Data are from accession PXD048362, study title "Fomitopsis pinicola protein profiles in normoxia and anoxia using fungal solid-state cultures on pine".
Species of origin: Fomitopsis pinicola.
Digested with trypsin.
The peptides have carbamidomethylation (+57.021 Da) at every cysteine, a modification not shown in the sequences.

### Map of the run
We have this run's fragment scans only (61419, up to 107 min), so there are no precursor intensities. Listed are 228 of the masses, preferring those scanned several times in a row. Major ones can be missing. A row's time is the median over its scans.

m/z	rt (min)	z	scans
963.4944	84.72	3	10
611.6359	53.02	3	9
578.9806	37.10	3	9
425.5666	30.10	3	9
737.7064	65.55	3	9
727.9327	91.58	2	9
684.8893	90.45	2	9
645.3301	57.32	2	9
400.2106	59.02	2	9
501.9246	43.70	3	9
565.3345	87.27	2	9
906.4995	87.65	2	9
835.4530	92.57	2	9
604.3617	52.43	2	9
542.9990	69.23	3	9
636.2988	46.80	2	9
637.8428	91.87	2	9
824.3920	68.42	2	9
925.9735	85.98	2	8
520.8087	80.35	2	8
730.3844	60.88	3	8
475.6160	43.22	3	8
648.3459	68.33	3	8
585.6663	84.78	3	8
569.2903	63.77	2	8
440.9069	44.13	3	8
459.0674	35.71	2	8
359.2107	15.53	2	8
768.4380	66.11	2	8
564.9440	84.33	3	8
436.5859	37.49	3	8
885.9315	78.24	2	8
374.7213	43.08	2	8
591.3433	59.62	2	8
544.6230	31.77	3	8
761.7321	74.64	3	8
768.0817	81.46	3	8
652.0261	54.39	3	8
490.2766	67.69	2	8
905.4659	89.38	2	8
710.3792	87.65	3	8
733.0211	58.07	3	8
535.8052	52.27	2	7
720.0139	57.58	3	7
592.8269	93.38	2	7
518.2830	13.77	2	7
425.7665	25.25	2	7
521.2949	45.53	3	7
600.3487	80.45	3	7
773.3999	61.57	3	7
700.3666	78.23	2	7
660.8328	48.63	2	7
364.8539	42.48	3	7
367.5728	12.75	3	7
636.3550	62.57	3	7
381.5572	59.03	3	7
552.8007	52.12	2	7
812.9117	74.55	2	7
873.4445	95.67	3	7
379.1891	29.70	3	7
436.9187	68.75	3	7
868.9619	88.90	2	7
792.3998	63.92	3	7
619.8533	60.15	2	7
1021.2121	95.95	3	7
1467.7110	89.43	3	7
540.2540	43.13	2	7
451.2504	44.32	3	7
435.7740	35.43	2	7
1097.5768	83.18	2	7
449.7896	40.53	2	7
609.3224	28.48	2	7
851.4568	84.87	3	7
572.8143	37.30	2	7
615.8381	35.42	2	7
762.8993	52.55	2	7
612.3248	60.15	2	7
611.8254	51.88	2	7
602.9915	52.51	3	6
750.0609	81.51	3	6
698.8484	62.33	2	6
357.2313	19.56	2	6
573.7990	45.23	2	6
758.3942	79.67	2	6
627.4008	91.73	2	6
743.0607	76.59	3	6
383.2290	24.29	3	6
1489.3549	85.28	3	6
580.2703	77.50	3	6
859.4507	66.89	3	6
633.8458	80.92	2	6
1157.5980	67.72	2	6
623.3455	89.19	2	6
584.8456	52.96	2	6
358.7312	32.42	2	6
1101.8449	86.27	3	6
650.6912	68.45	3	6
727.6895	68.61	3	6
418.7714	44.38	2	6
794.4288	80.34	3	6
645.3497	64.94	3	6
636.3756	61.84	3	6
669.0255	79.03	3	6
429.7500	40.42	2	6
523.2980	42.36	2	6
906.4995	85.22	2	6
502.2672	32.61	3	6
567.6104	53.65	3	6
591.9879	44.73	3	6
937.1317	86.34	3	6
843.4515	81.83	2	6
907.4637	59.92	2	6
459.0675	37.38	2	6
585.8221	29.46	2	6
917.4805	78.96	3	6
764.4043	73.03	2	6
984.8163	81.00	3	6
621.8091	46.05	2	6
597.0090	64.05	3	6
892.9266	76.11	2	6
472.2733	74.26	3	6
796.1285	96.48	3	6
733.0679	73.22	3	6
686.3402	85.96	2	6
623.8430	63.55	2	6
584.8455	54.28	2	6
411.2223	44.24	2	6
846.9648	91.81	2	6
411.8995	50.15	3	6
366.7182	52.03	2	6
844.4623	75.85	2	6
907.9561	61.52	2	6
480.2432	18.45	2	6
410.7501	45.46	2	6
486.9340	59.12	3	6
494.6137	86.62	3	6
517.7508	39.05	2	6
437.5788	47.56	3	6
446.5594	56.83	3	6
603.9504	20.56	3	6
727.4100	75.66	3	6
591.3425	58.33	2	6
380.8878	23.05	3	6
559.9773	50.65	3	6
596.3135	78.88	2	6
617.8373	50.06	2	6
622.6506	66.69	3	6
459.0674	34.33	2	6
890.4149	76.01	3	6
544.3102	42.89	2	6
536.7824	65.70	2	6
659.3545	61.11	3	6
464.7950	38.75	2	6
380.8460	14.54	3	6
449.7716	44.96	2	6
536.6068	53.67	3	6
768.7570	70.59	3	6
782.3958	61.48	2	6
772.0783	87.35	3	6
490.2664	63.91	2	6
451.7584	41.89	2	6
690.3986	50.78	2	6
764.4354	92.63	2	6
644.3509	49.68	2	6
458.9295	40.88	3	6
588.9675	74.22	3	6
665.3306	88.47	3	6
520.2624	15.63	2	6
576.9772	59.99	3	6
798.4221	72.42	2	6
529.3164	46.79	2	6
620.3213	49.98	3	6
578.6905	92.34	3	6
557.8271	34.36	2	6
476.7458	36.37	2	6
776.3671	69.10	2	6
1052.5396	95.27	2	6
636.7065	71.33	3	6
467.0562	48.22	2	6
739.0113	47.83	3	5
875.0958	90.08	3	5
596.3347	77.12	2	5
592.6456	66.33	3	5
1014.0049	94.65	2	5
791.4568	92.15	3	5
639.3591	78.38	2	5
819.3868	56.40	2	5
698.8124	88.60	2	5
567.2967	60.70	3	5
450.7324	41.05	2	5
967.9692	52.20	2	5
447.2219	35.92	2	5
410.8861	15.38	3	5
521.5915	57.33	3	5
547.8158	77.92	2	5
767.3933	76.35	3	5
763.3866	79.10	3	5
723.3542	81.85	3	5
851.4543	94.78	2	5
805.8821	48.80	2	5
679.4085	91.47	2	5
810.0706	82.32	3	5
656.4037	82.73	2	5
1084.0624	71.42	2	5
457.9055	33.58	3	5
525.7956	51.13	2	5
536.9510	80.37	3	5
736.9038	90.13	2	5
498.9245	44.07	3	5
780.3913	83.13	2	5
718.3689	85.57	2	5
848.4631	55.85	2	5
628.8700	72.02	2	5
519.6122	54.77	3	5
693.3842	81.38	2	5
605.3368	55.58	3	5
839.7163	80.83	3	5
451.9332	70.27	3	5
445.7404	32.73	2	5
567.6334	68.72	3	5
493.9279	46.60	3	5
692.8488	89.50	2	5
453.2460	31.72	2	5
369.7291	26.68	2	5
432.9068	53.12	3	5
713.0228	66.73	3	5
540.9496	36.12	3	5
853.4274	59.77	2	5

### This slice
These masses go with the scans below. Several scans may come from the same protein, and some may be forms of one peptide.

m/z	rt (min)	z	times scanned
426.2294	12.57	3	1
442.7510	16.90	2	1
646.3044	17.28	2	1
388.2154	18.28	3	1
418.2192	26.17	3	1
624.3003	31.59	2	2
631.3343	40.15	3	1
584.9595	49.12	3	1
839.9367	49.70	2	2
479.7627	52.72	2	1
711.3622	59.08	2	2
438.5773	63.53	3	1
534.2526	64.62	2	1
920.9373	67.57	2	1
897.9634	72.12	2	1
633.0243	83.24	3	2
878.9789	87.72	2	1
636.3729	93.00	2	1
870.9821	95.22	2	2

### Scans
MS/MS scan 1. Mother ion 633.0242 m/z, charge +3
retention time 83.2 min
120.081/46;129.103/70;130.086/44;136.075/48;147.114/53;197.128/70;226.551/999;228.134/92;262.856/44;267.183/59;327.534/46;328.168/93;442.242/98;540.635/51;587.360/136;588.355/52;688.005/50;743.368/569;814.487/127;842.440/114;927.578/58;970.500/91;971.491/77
Peak identities:
147.114 → y1
587.360 → y5
814.487 → y7
927.578 → y8
442.242 → b4
743.368 → b7
842.440 → b8
970.500 → b9
129.103 → y1-H2O
130.086 → y1-NH3
197.128 → internal-PV
228.134 → internal-VQ
328.168 → internal-PVM
Candidate: RGIDVSDVQLNLPVMLK
ID confidence: 90%
Source protein: Dihydrolipoyl dehydrogenase (FOMPIDRAFT_1026419, S8DJU4, Fomitopsis schrenkii)

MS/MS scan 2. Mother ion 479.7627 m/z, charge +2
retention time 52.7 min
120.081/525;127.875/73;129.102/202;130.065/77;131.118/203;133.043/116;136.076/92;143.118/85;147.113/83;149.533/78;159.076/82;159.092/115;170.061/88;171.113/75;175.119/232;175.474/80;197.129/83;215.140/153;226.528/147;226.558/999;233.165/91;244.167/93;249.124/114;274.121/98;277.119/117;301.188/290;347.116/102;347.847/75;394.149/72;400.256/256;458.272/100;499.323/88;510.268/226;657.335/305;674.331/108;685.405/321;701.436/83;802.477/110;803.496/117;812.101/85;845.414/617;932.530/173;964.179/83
Peak identities:
147.113 → y1
244.167 → y2
301.188 → y3
400.256 → y4
499.323 → y5
685.405 → y6
274.121 → b2
129.102 → y1-H2O
133.043 → immonium C(cam)
159.092 → immonium W
Candidate: ICWVVGPK
ID confidence: 99%
Source protein: Aminotransferase class I/classII large domain-containing protein (FOMPIDRAFT_1125403, S8FL48, Fomitopsis schrenkii)

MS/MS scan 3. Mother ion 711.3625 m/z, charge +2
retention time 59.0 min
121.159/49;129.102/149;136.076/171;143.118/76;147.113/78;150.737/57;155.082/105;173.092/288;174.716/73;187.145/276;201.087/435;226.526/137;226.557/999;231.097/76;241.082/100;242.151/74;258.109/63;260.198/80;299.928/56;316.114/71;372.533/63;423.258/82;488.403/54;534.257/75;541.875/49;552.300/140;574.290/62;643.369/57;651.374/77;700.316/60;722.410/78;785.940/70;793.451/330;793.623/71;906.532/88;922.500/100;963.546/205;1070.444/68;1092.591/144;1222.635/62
Peak identities:
147.113 → y1
260.198 → y2
423.258 → y3
552.300 → y4
651.374 → y5
722.410 → y6
793.451 → y7
906.532 → y8
963.546 → y9
1092.591 → y10
201.087 → b2
700.316 → b7
129.102 → y1-H2O
173.092 → a2
242.151 → internal-GIA
316.114 → internal-EEG
136.076 → immonium Y
Candidate: AEEEGIAAVEYIK
ID confidence: 99%
Source protein: Dihydrolipoyl dehydrogenase (FOMPIDRAFT_1026419, S8DJU4, Fomitopsis schrenkii)

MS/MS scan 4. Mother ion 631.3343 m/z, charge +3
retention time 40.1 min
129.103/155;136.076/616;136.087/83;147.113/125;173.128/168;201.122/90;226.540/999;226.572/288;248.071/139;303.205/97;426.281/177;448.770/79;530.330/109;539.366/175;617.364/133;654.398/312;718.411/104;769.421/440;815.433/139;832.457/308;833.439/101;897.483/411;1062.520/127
Peak identities:
147.113 → y1
303.205 → y3
530.330 → y5
617.364 → y6
718.411 → y7
832.457 → y8
426.281 → b4
539.366 → b5
654.398 → b6
769.421 → b7
897.483 → b8
129.103 → y1-H2O
815.433 → y8-NH3
136.076 → immonium Y
Candidate: GRIVIDDQYNTSVQGVK
ID confidence: 99%
Source protein: Dihydrolipoyl dehydrogenase (FOMPIDRAFT_1026419, S8DJU4, Fomitopsis schrenkii)

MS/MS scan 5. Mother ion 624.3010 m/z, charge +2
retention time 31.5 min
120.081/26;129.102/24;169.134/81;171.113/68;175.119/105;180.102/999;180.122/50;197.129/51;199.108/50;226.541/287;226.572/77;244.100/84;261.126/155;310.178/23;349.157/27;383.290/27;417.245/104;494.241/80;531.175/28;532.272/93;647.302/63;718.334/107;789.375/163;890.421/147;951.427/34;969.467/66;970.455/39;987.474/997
Peak identities:
175.119 → y1
417.245 → y3
532.272 → y4
647.302 → y5
718.334 → y6
789.375 → y7
890.421 → y8
987.474 → y9
494.241 → y9(2+)
261.126 → b2
969.467 → y9-H2O
970.455 → y9-NH3
197.129 → b2-CH4SO
171.113 → internal-PT-CO
199.108 → internal-PT
Candidate: LM[+15.9949]PTAADDLER
ID confidence: 99%
Source protein: glutathione transferase (FOMPIDRAFT_58726, S8F5Q1, Fomitopsis schrenkii)

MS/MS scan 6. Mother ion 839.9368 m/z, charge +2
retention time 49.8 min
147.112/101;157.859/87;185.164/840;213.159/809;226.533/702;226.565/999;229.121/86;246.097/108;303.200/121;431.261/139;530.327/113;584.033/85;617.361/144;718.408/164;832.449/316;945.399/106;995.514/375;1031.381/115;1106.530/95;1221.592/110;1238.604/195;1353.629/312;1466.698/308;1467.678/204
Against scan 4, the neutral mass is about 213.12 Da lighter. Shared peaks include that scan's y1, y3, y5, y6, y7 and y8. Moved by the same mass: that scan's b4 to 213.159 (b2 here).
Peak identities:
147.112 → y1
303.200 → y3
431.261 → y4
530.327 → y5
617.361 → y6
718.408 → y7
832.449 → y8
995.514 → y9
1238.604 → y11
1353.629 → y12
1466.698 → y13
213.159 → b2
185.164 → a2
Candidate: IVIDDQYNTSVQGVK
ID confidence: 99%
Source protein: Dihydrolipoyl dehydrogenase (FOMPIDRAFT_1026419, S8DJU4, Fomitopsis schrenkii)

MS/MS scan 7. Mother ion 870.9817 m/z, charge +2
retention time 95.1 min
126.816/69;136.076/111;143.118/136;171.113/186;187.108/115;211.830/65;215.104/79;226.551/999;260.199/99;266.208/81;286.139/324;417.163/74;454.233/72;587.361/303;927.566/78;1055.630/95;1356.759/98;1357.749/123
Relative to scan 1, the neutral mass is about 156.10 Da lighter. Shared peaks include that scan's y5 and y8. Shifted by that mass: that scan's b4 to 286.139 (b3 here).
Peak identities:
260.199 → y2
587.361 → y5
927.566 → y8
1055.630 → y9
1356.759 → y12
171.113 → b2
286.139 → b3
454.233 → b5-H2O
143.118 → a2
187.108 → internal-VS
215.104 → internal-DV
417.163 → internal-DVSD
Candidate: GIDVSDVQLNLPVMLK
ID confidence: 90%
Source protein: Dihydrolipoyl dehydrogenase (FOMPIDRAFT_1026419, S8DJU4, Fomitopsis schrenkii)

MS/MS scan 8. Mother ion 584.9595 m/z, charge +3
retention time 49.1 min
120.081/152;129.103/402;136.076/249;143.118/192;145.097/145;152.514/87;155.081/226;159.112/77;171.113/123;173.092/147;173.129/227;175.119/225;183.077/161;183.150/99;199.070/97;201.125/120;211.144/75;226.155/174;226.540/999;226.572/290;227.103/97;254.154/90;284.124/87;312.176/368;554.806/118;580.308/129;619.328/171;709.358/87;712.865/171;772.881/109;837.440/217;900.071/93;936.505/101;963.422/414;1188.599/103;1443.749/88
Peak identities:
175.119 → y1
580.308 → y4
709.358 → y5
837.440 → y6
936.505 → y7
554.806 → y9(2+)
619.328 → y10(2+)
183.077 → b2-H2O
173.092 → a2
136.076 → immonium Y
Candidate: EAESVETAVKEEYLR
ID confidence: 99%
Source protein: DUF590-domain-containing protein (FOMPIDRAFT_1049266, S8FS07, Fomitopsis schrenkii)

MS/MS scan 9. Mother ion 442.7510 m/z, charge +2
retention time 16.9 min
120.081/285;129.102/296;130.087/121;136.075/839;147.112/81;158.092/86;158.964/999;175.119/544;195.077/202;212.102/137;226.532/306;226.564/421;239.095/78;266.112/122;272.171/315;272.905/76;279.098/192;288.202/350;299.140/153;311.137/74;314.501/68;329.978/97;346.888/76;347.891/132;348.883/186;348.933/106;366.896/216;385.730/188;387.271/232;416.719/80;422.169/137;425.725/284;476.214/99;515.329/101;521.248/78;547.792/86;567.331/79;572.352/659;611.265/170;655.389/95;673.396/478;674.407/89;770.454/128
Peak identities:
175.119 → y1
288.202 → y2
387.271 → y3
515.329 → y4
572.352 → y5
673.396 → y6
770.454 → y7
385.730 → y7(2+)
212.102 → b2
158.092 → y1-NH3
655.389 → y6-H2O
195.077 → b2-NH3
Candidate: NPTGQVIR
ID confidence: 99%
Source protein: Aminotransferase class I/classII large domain-containing protein (FOMPIDRAFT_1125403, S8FL48, Fomitopsis schrenkii)

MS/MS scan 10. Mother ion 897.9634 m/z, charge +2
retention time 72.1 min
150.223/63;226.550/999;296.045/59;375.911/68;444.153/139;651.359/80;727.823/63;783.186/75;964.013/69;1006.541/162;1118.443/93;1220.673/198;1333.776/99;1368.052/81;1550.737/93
Peak identities:
1006.541 → b10
Candidate: VASRGGVHELQGGSVDAR
ID confidence: 55%
Source protein: Uncharacterized protein (FOMPIDRAFT_86147, S8E7I9, Fomitopsis schrenkii), if the peptide is right

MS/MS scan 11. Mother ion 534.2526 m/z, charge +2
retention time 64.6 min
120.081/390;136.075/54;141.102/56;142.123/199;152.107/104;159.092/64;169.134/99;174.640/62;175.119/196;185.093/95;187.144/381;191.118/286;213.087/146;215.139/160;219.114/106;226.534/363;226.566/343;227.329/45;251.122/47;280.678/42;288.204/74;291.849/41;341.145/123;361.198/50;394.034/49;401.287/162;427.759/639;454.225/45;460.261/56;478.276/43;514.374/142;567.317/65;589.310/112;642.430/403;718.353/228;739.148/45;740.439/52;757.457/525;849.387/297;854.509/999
Peak identities:
175.119 → y1
361.198 → y2
460.261 → y3
589.310 → y4
718.353 → y5
849.387 → y6
219.114 → b2
191.118 → a2
120.081 → immonium F
159.092 → immonium W
Candidate: AFMEEVWR
ID confidence: 99%
Source protein: DUF590-domain-containing protein (FOMPIDRAFT_1049266, S8FS07, Fomitopsis schrenkii)

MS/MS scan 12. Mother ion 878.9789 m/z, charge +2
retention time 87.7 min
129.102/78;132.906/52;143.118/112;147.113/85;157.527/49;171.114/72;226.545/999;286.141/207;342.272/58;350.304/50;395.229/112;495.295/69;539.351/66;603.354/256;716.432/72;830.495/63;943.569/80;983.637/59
Compared with scan 7, the neutral mass is about 15.99 Da heavier. Recurring here: that scan's b2 and b3. Moved by the same mass: scan 7's y5 to 603.354, y8 to 943.569.
Peak identities:
147.113 → y1
603.354 → y5
716.432 → y6
830.495 → y7
943.569 → y8
171.114 → b2
286.141 → b3
129.102 → y1-H2O
143.118 → a2
Candidate: GIDVSDVQLNLPVM[+15.9949]LK
ID confidence: 90%
Source protein: Dihydrolipoyl dehydrogenase (FOMPIDRAFT_1026419, S8DJU4, Fomitopsis schrenkii)

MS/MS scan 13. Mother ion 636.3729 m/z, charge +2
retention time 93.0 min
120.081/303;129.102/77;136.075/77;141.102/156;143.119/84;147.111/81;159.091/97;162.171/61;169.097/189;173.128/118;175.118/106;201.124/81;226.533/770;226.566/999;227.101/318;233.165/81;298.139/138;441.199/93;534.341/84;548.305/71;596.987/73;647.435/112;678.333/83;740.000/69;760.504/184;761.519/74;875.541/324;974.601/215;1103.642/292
Peak identities:
175.118 → y1
534.341 → y4
760.504 → y6
875.541 → y7
974.601 → y8
1103.642 → y9
169.097 → b2
298.139 → b3
141.102 → a2
441.199 → internal-PEVD
120.081 → immonium F
Candidate: APEVDLILVFR
ID confidence: 99%
Source protein: DUF590-domain-containing protein (FOMPIDRAFT_1049266, S8FS07, Fomitopsis schrenkii)

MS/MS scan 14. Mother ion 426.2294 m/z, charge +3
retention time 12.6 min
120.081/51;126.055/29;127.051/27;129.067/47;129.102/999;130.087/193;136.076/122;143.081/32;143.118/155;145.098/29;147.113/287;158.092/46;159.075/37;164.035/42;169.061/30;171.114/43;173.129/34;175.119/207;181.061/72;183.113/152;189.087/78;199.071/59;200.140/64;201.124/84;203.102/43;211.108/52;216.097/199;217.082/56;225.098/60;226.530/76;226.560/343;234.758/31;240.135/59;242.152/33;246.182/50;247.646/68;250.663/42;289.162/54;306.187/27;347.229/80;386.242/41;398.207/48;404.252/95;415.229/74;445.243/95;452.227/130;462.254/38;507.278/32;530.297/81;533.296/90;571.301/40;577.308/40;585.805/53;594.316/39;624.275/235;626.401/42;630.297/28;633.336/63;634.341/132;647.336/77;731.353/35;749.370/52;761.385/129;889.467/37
Peak identities:
147.113 → y1
246.182 → y2
347.229 → y3
404.252 → y4
533.296 → y5
634.341 → y6
749.370 → y7
200.140 → b2
415.229 → b4
129.102 → y1-H2O
130.087 → y1-NH3
386.242 → y4-H2O
731.353 → y7-H2O
594.316 → y11-H2O(2+)
183.113 → b2-NH3
398.207 → b4-NH3
Candidate: AKTNLDTEGTVK
ID confidence: 99%
Source protein: Dihydrolipoyl dehydrogenase (FOMPIDRAFT_1026419, S8DJU4, Fomitopsis schrenkii)

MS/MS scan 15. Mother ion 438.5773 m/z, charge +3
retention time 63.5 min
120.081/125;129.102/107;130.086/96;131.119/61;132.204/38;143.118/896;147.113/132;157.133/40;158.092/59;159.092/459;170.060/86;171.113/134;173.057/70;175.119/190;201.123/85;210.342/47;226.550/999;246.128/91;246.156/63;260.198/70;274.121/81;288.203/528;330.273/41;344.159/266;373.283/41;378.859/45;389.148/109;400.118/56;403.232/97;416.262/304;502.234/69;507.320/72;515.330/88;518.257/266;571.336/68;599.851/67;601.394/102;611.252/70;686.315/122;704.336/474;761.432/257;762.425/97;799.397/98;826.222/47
Peak identities:
175.119 → y1
246.156 → y2
416.262 → y4
515.330 → y5
571.336 → y10(2+)
599.851 → y11(2+)
173.057 → b2
686.315 → b6
799.397 → b7
158.092 → y1-NH3
Candidate: DGELRDLVGLAR
ID confidence: 99%
Source protein: Aminotransferase class I/classII large domain-containing protein (FOMPIDRAFT_1125403, S8FL48, Fomitopsis schrenkii)

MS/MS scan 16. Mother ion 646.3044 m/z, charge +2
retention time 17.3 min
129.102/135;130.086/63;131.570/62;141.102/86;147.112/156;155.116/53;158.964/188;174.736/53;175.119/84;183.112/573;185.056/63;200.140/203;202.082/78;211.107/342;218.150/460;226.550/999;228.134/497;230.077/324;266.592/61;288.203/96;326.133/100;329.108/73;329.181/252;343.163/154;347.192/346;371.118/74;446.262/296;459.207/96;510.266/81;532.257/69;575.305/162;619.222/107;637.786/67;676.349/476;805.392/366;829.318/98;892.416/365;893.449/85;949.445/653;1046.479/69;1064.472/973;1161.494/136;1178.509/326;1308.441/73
Peak identities:
147.112 → y1
218.150 → y2
347.192 → y3
446.262 → y4
575.305 → y5
676.349 → y6
805.392 → y7
892.416 → y8
949.445 → y9
1064.472 → y10
1178.509 → y11
228.134 → b2
343.163 → b3
129.102 → y1-H2O
130.086 → y1-NH3
329.181 → y3-H2O
1161.494 → y11-NH3
211.107 → b2-NH3
326.133 → b3-NH3
829.318 → b8-NH3
200.140 → a2
637.786 → p-NH3(2+)
202.082 → internal-ND-CO
230.077 → internal-ND
459.207 → internal-ETEV
Candidate: LNDGSETEVEAK
ID confidence: 99%
Source protein: Dihydrolipoyl dehydrogenase (FOMPIDRAFT_1026419, S8DJU4, Fomitopsis schrenkii)

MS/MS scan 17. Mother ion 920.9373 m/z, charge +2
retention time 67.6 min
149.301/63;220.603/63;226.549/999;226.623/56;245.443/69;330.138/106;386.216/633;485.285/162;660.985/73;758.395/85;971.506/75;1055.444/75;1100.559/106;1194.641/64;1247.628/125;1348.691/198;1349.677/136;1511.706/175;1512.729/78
Peak identities:
386.216 → y4
485.285 → y5
758.395 → y7
971.506 → y9
1100.559 → y10
1247.628 → y11
1348.691 → y12
1511.706 → y13
330.138 → b3
Candidate: NSQYTFENVCIVPGGR
ID confidence: 99%
Source protein: Aminotransferase class I/classII large domain-containing protein (FOMPIDRAFT_1125403, S8FL48, Fomitopsis schrenkii)

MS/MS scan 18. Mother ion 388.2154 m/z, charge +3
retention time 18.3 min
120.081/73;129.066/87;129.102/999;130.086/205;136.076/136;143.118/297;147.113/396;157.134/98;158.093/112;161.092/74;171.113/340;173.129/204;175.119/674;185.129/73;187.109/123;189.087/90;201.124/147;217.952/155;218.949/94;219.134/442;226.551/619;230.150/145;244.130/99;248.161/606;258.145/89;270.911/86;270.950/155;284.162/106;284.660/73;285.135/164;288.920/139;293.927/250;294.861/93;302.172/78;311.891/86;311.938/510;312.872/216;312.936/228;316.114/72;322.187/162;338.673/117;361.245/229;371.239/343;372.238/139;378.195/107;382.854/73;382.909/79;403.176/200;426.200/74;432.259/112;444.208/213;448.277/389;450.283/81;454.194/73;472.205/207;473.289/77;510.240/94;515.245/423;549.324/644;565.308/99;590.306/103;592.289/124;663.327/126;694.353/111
Peak identities:
147.113 → y1
248.161 → y2
361.245 → y3
448.277 → y4
549.324 → y5
444.208 → b4
515.245 → b5
129.102 → y1-H2O
130.086 → y1-NH3
230.150 → y2-H2O
426.200 → b4-H2O
284.162 → internal-TSL-H2O
302.172 → internal-TSL
316.114 → internal-EDA
Candidate: AKEDAVTSLTK
ID confidence: 99%
Source protein: Dihydrolipoyl dehydrogenase (FOMPIDRAFT_1026419, S8DJU4, Fomitopsis schrenkii)

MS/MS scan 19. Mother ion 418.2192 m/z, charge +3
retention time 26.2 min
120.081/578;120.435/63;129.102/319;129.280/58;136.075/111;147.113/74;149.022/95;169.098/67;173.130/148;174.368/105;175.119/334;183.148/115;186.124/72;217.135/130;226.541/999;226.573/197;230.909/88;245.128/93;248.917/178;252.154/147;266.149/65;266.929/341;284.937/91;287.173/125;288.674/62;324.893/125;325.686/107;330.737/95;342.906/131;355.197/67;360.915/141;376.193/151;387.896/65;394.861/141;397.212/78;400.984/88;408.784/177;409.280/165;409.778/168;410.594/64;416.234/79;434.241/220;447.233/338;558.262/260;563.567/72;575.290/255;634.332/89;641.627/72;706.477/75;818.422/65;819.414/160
Peak identities:
175.119 → y1
376.193 → y3
447.233 → y4
575.290 → y5
819.414 → y7
287.173 → b3
434.241 → b4
266.149 → b5(2+)
245.128 → y2-NH3
558.262 → y5-NH3
416.234 → b4-H2O
120.081 → immonium F
Candidate: TGKFPFQANSR
ID confidence: 99%
Source protein: Dihydrolipoyl dehydrogenase (FOMPIDRAFT_1026419, S8DJU4, Fomitopsis schrenkii)

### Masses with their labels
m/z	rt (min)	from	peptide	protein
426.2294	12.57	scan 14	AKTNLDTEGTVK	Dihydrolipoyl dehydrogenase (S8DJU4)
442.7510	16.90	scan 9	NPTGQVIR	Aminotransferase class I/classII large domain-containing protein (S8FL48)
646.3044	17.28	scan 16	LNDGSETEVEAK	Dihydrolipoyl dehydrogenase (S8DJU4)
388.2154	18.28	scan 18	AKEDAVTSLTK	Dihydrolipoyl dehydrogenase (S8DJU4)
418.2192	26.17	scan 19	TGKFPFQANSR	Dihydrolipoyl dehydrogenase (S8DJU4)
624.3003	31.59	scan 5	LM[+15.9949]PTAADDLER	glutathione transferase (S8F5Q1)
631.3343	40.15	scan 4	GRIVIDDQYNTSVQGVK	Dihydrolipoyl dehydrogenase (S8DJU4)
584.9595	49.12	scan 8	EAESVETAVKEEYLR	DUF590-domain-containing protein (S8FS07)
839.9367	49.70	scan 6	IVIDDQYNTSVQGVK	Dihydrolipoyl dehydrogenase (S8DJU4)
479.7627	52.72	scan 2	ICWVVGPK	Aminotransferase class I/classII large domain-containing protein (S8FL48)
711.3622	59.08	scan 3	AEEEGIAAVEYIK	Dihydrolipoyl dehydrogenase (S8DJU4)
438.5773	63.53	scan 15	DGELRDLVGLAR	Aminotransferase class I/classII large domain-containing protein (S8FL48)
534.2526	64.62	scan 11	AFMEEVWR	DUF590-domain-containing protein (S8FS07)
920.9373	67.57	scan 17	NSQYTFENVCIVPGGR	Aminotransferase class I/classII large domain-containing protein (S8FL48)
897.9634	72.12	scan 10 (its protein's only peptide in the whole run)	VASRGGVHELQGGSVDAR (uncertain)	Uncharacterized protein (S8E7I9), if the peptide is right (rests on one peptide)
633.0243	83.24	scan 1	RGIDVSDVQLNLPVMLK	Dihydrolipoyl dehydrogenase (S8DJU4)
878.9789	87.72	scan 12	GIDVSDVQLNLPVM[+15.9949]LK	Dihydrolipoyl dehydrogenase (S8DJU4)
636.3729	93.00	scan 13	APEVDLILVFR	DUF590-domain-containing protein (S8FS07)
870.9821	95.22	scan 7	GIDVSDVQLNLPVMLK	Dihydrolipoyl dehydrogenase (S8DJU4)

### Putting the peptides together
- Scans 1, 3, 4, 6, 7, 12, 14, 16, 18 and 19: 9 peptides of Dihydrolipoyl dehydrogenase (FOMPIDRAFT_1026419, S8DJU4, Fomitopsis schrenkii). These scans cover residues 104-131, 161-172, 331-347, 362-374 and 414-436 of its 505 residues.
- Scans 2, 9, 15 and 17: 4 peptides of Aminotransferase class I/classII large domain-containing protein (FOMPIDRAFT_1125403, S8FL48, Fomitopsis schrenkii). These scans cover residues 125-140, 214-233 and 298-305 of its 482 residues.
- Scans 8, 11 and 13: 3 peptides of DUF590-domain-containing protein (FOMPIDRAFT_1049266, S8FS07, Fomitopsis schrenkii). These scans cover residues 2-12, 524-531 and 692-706 of its 751 residues.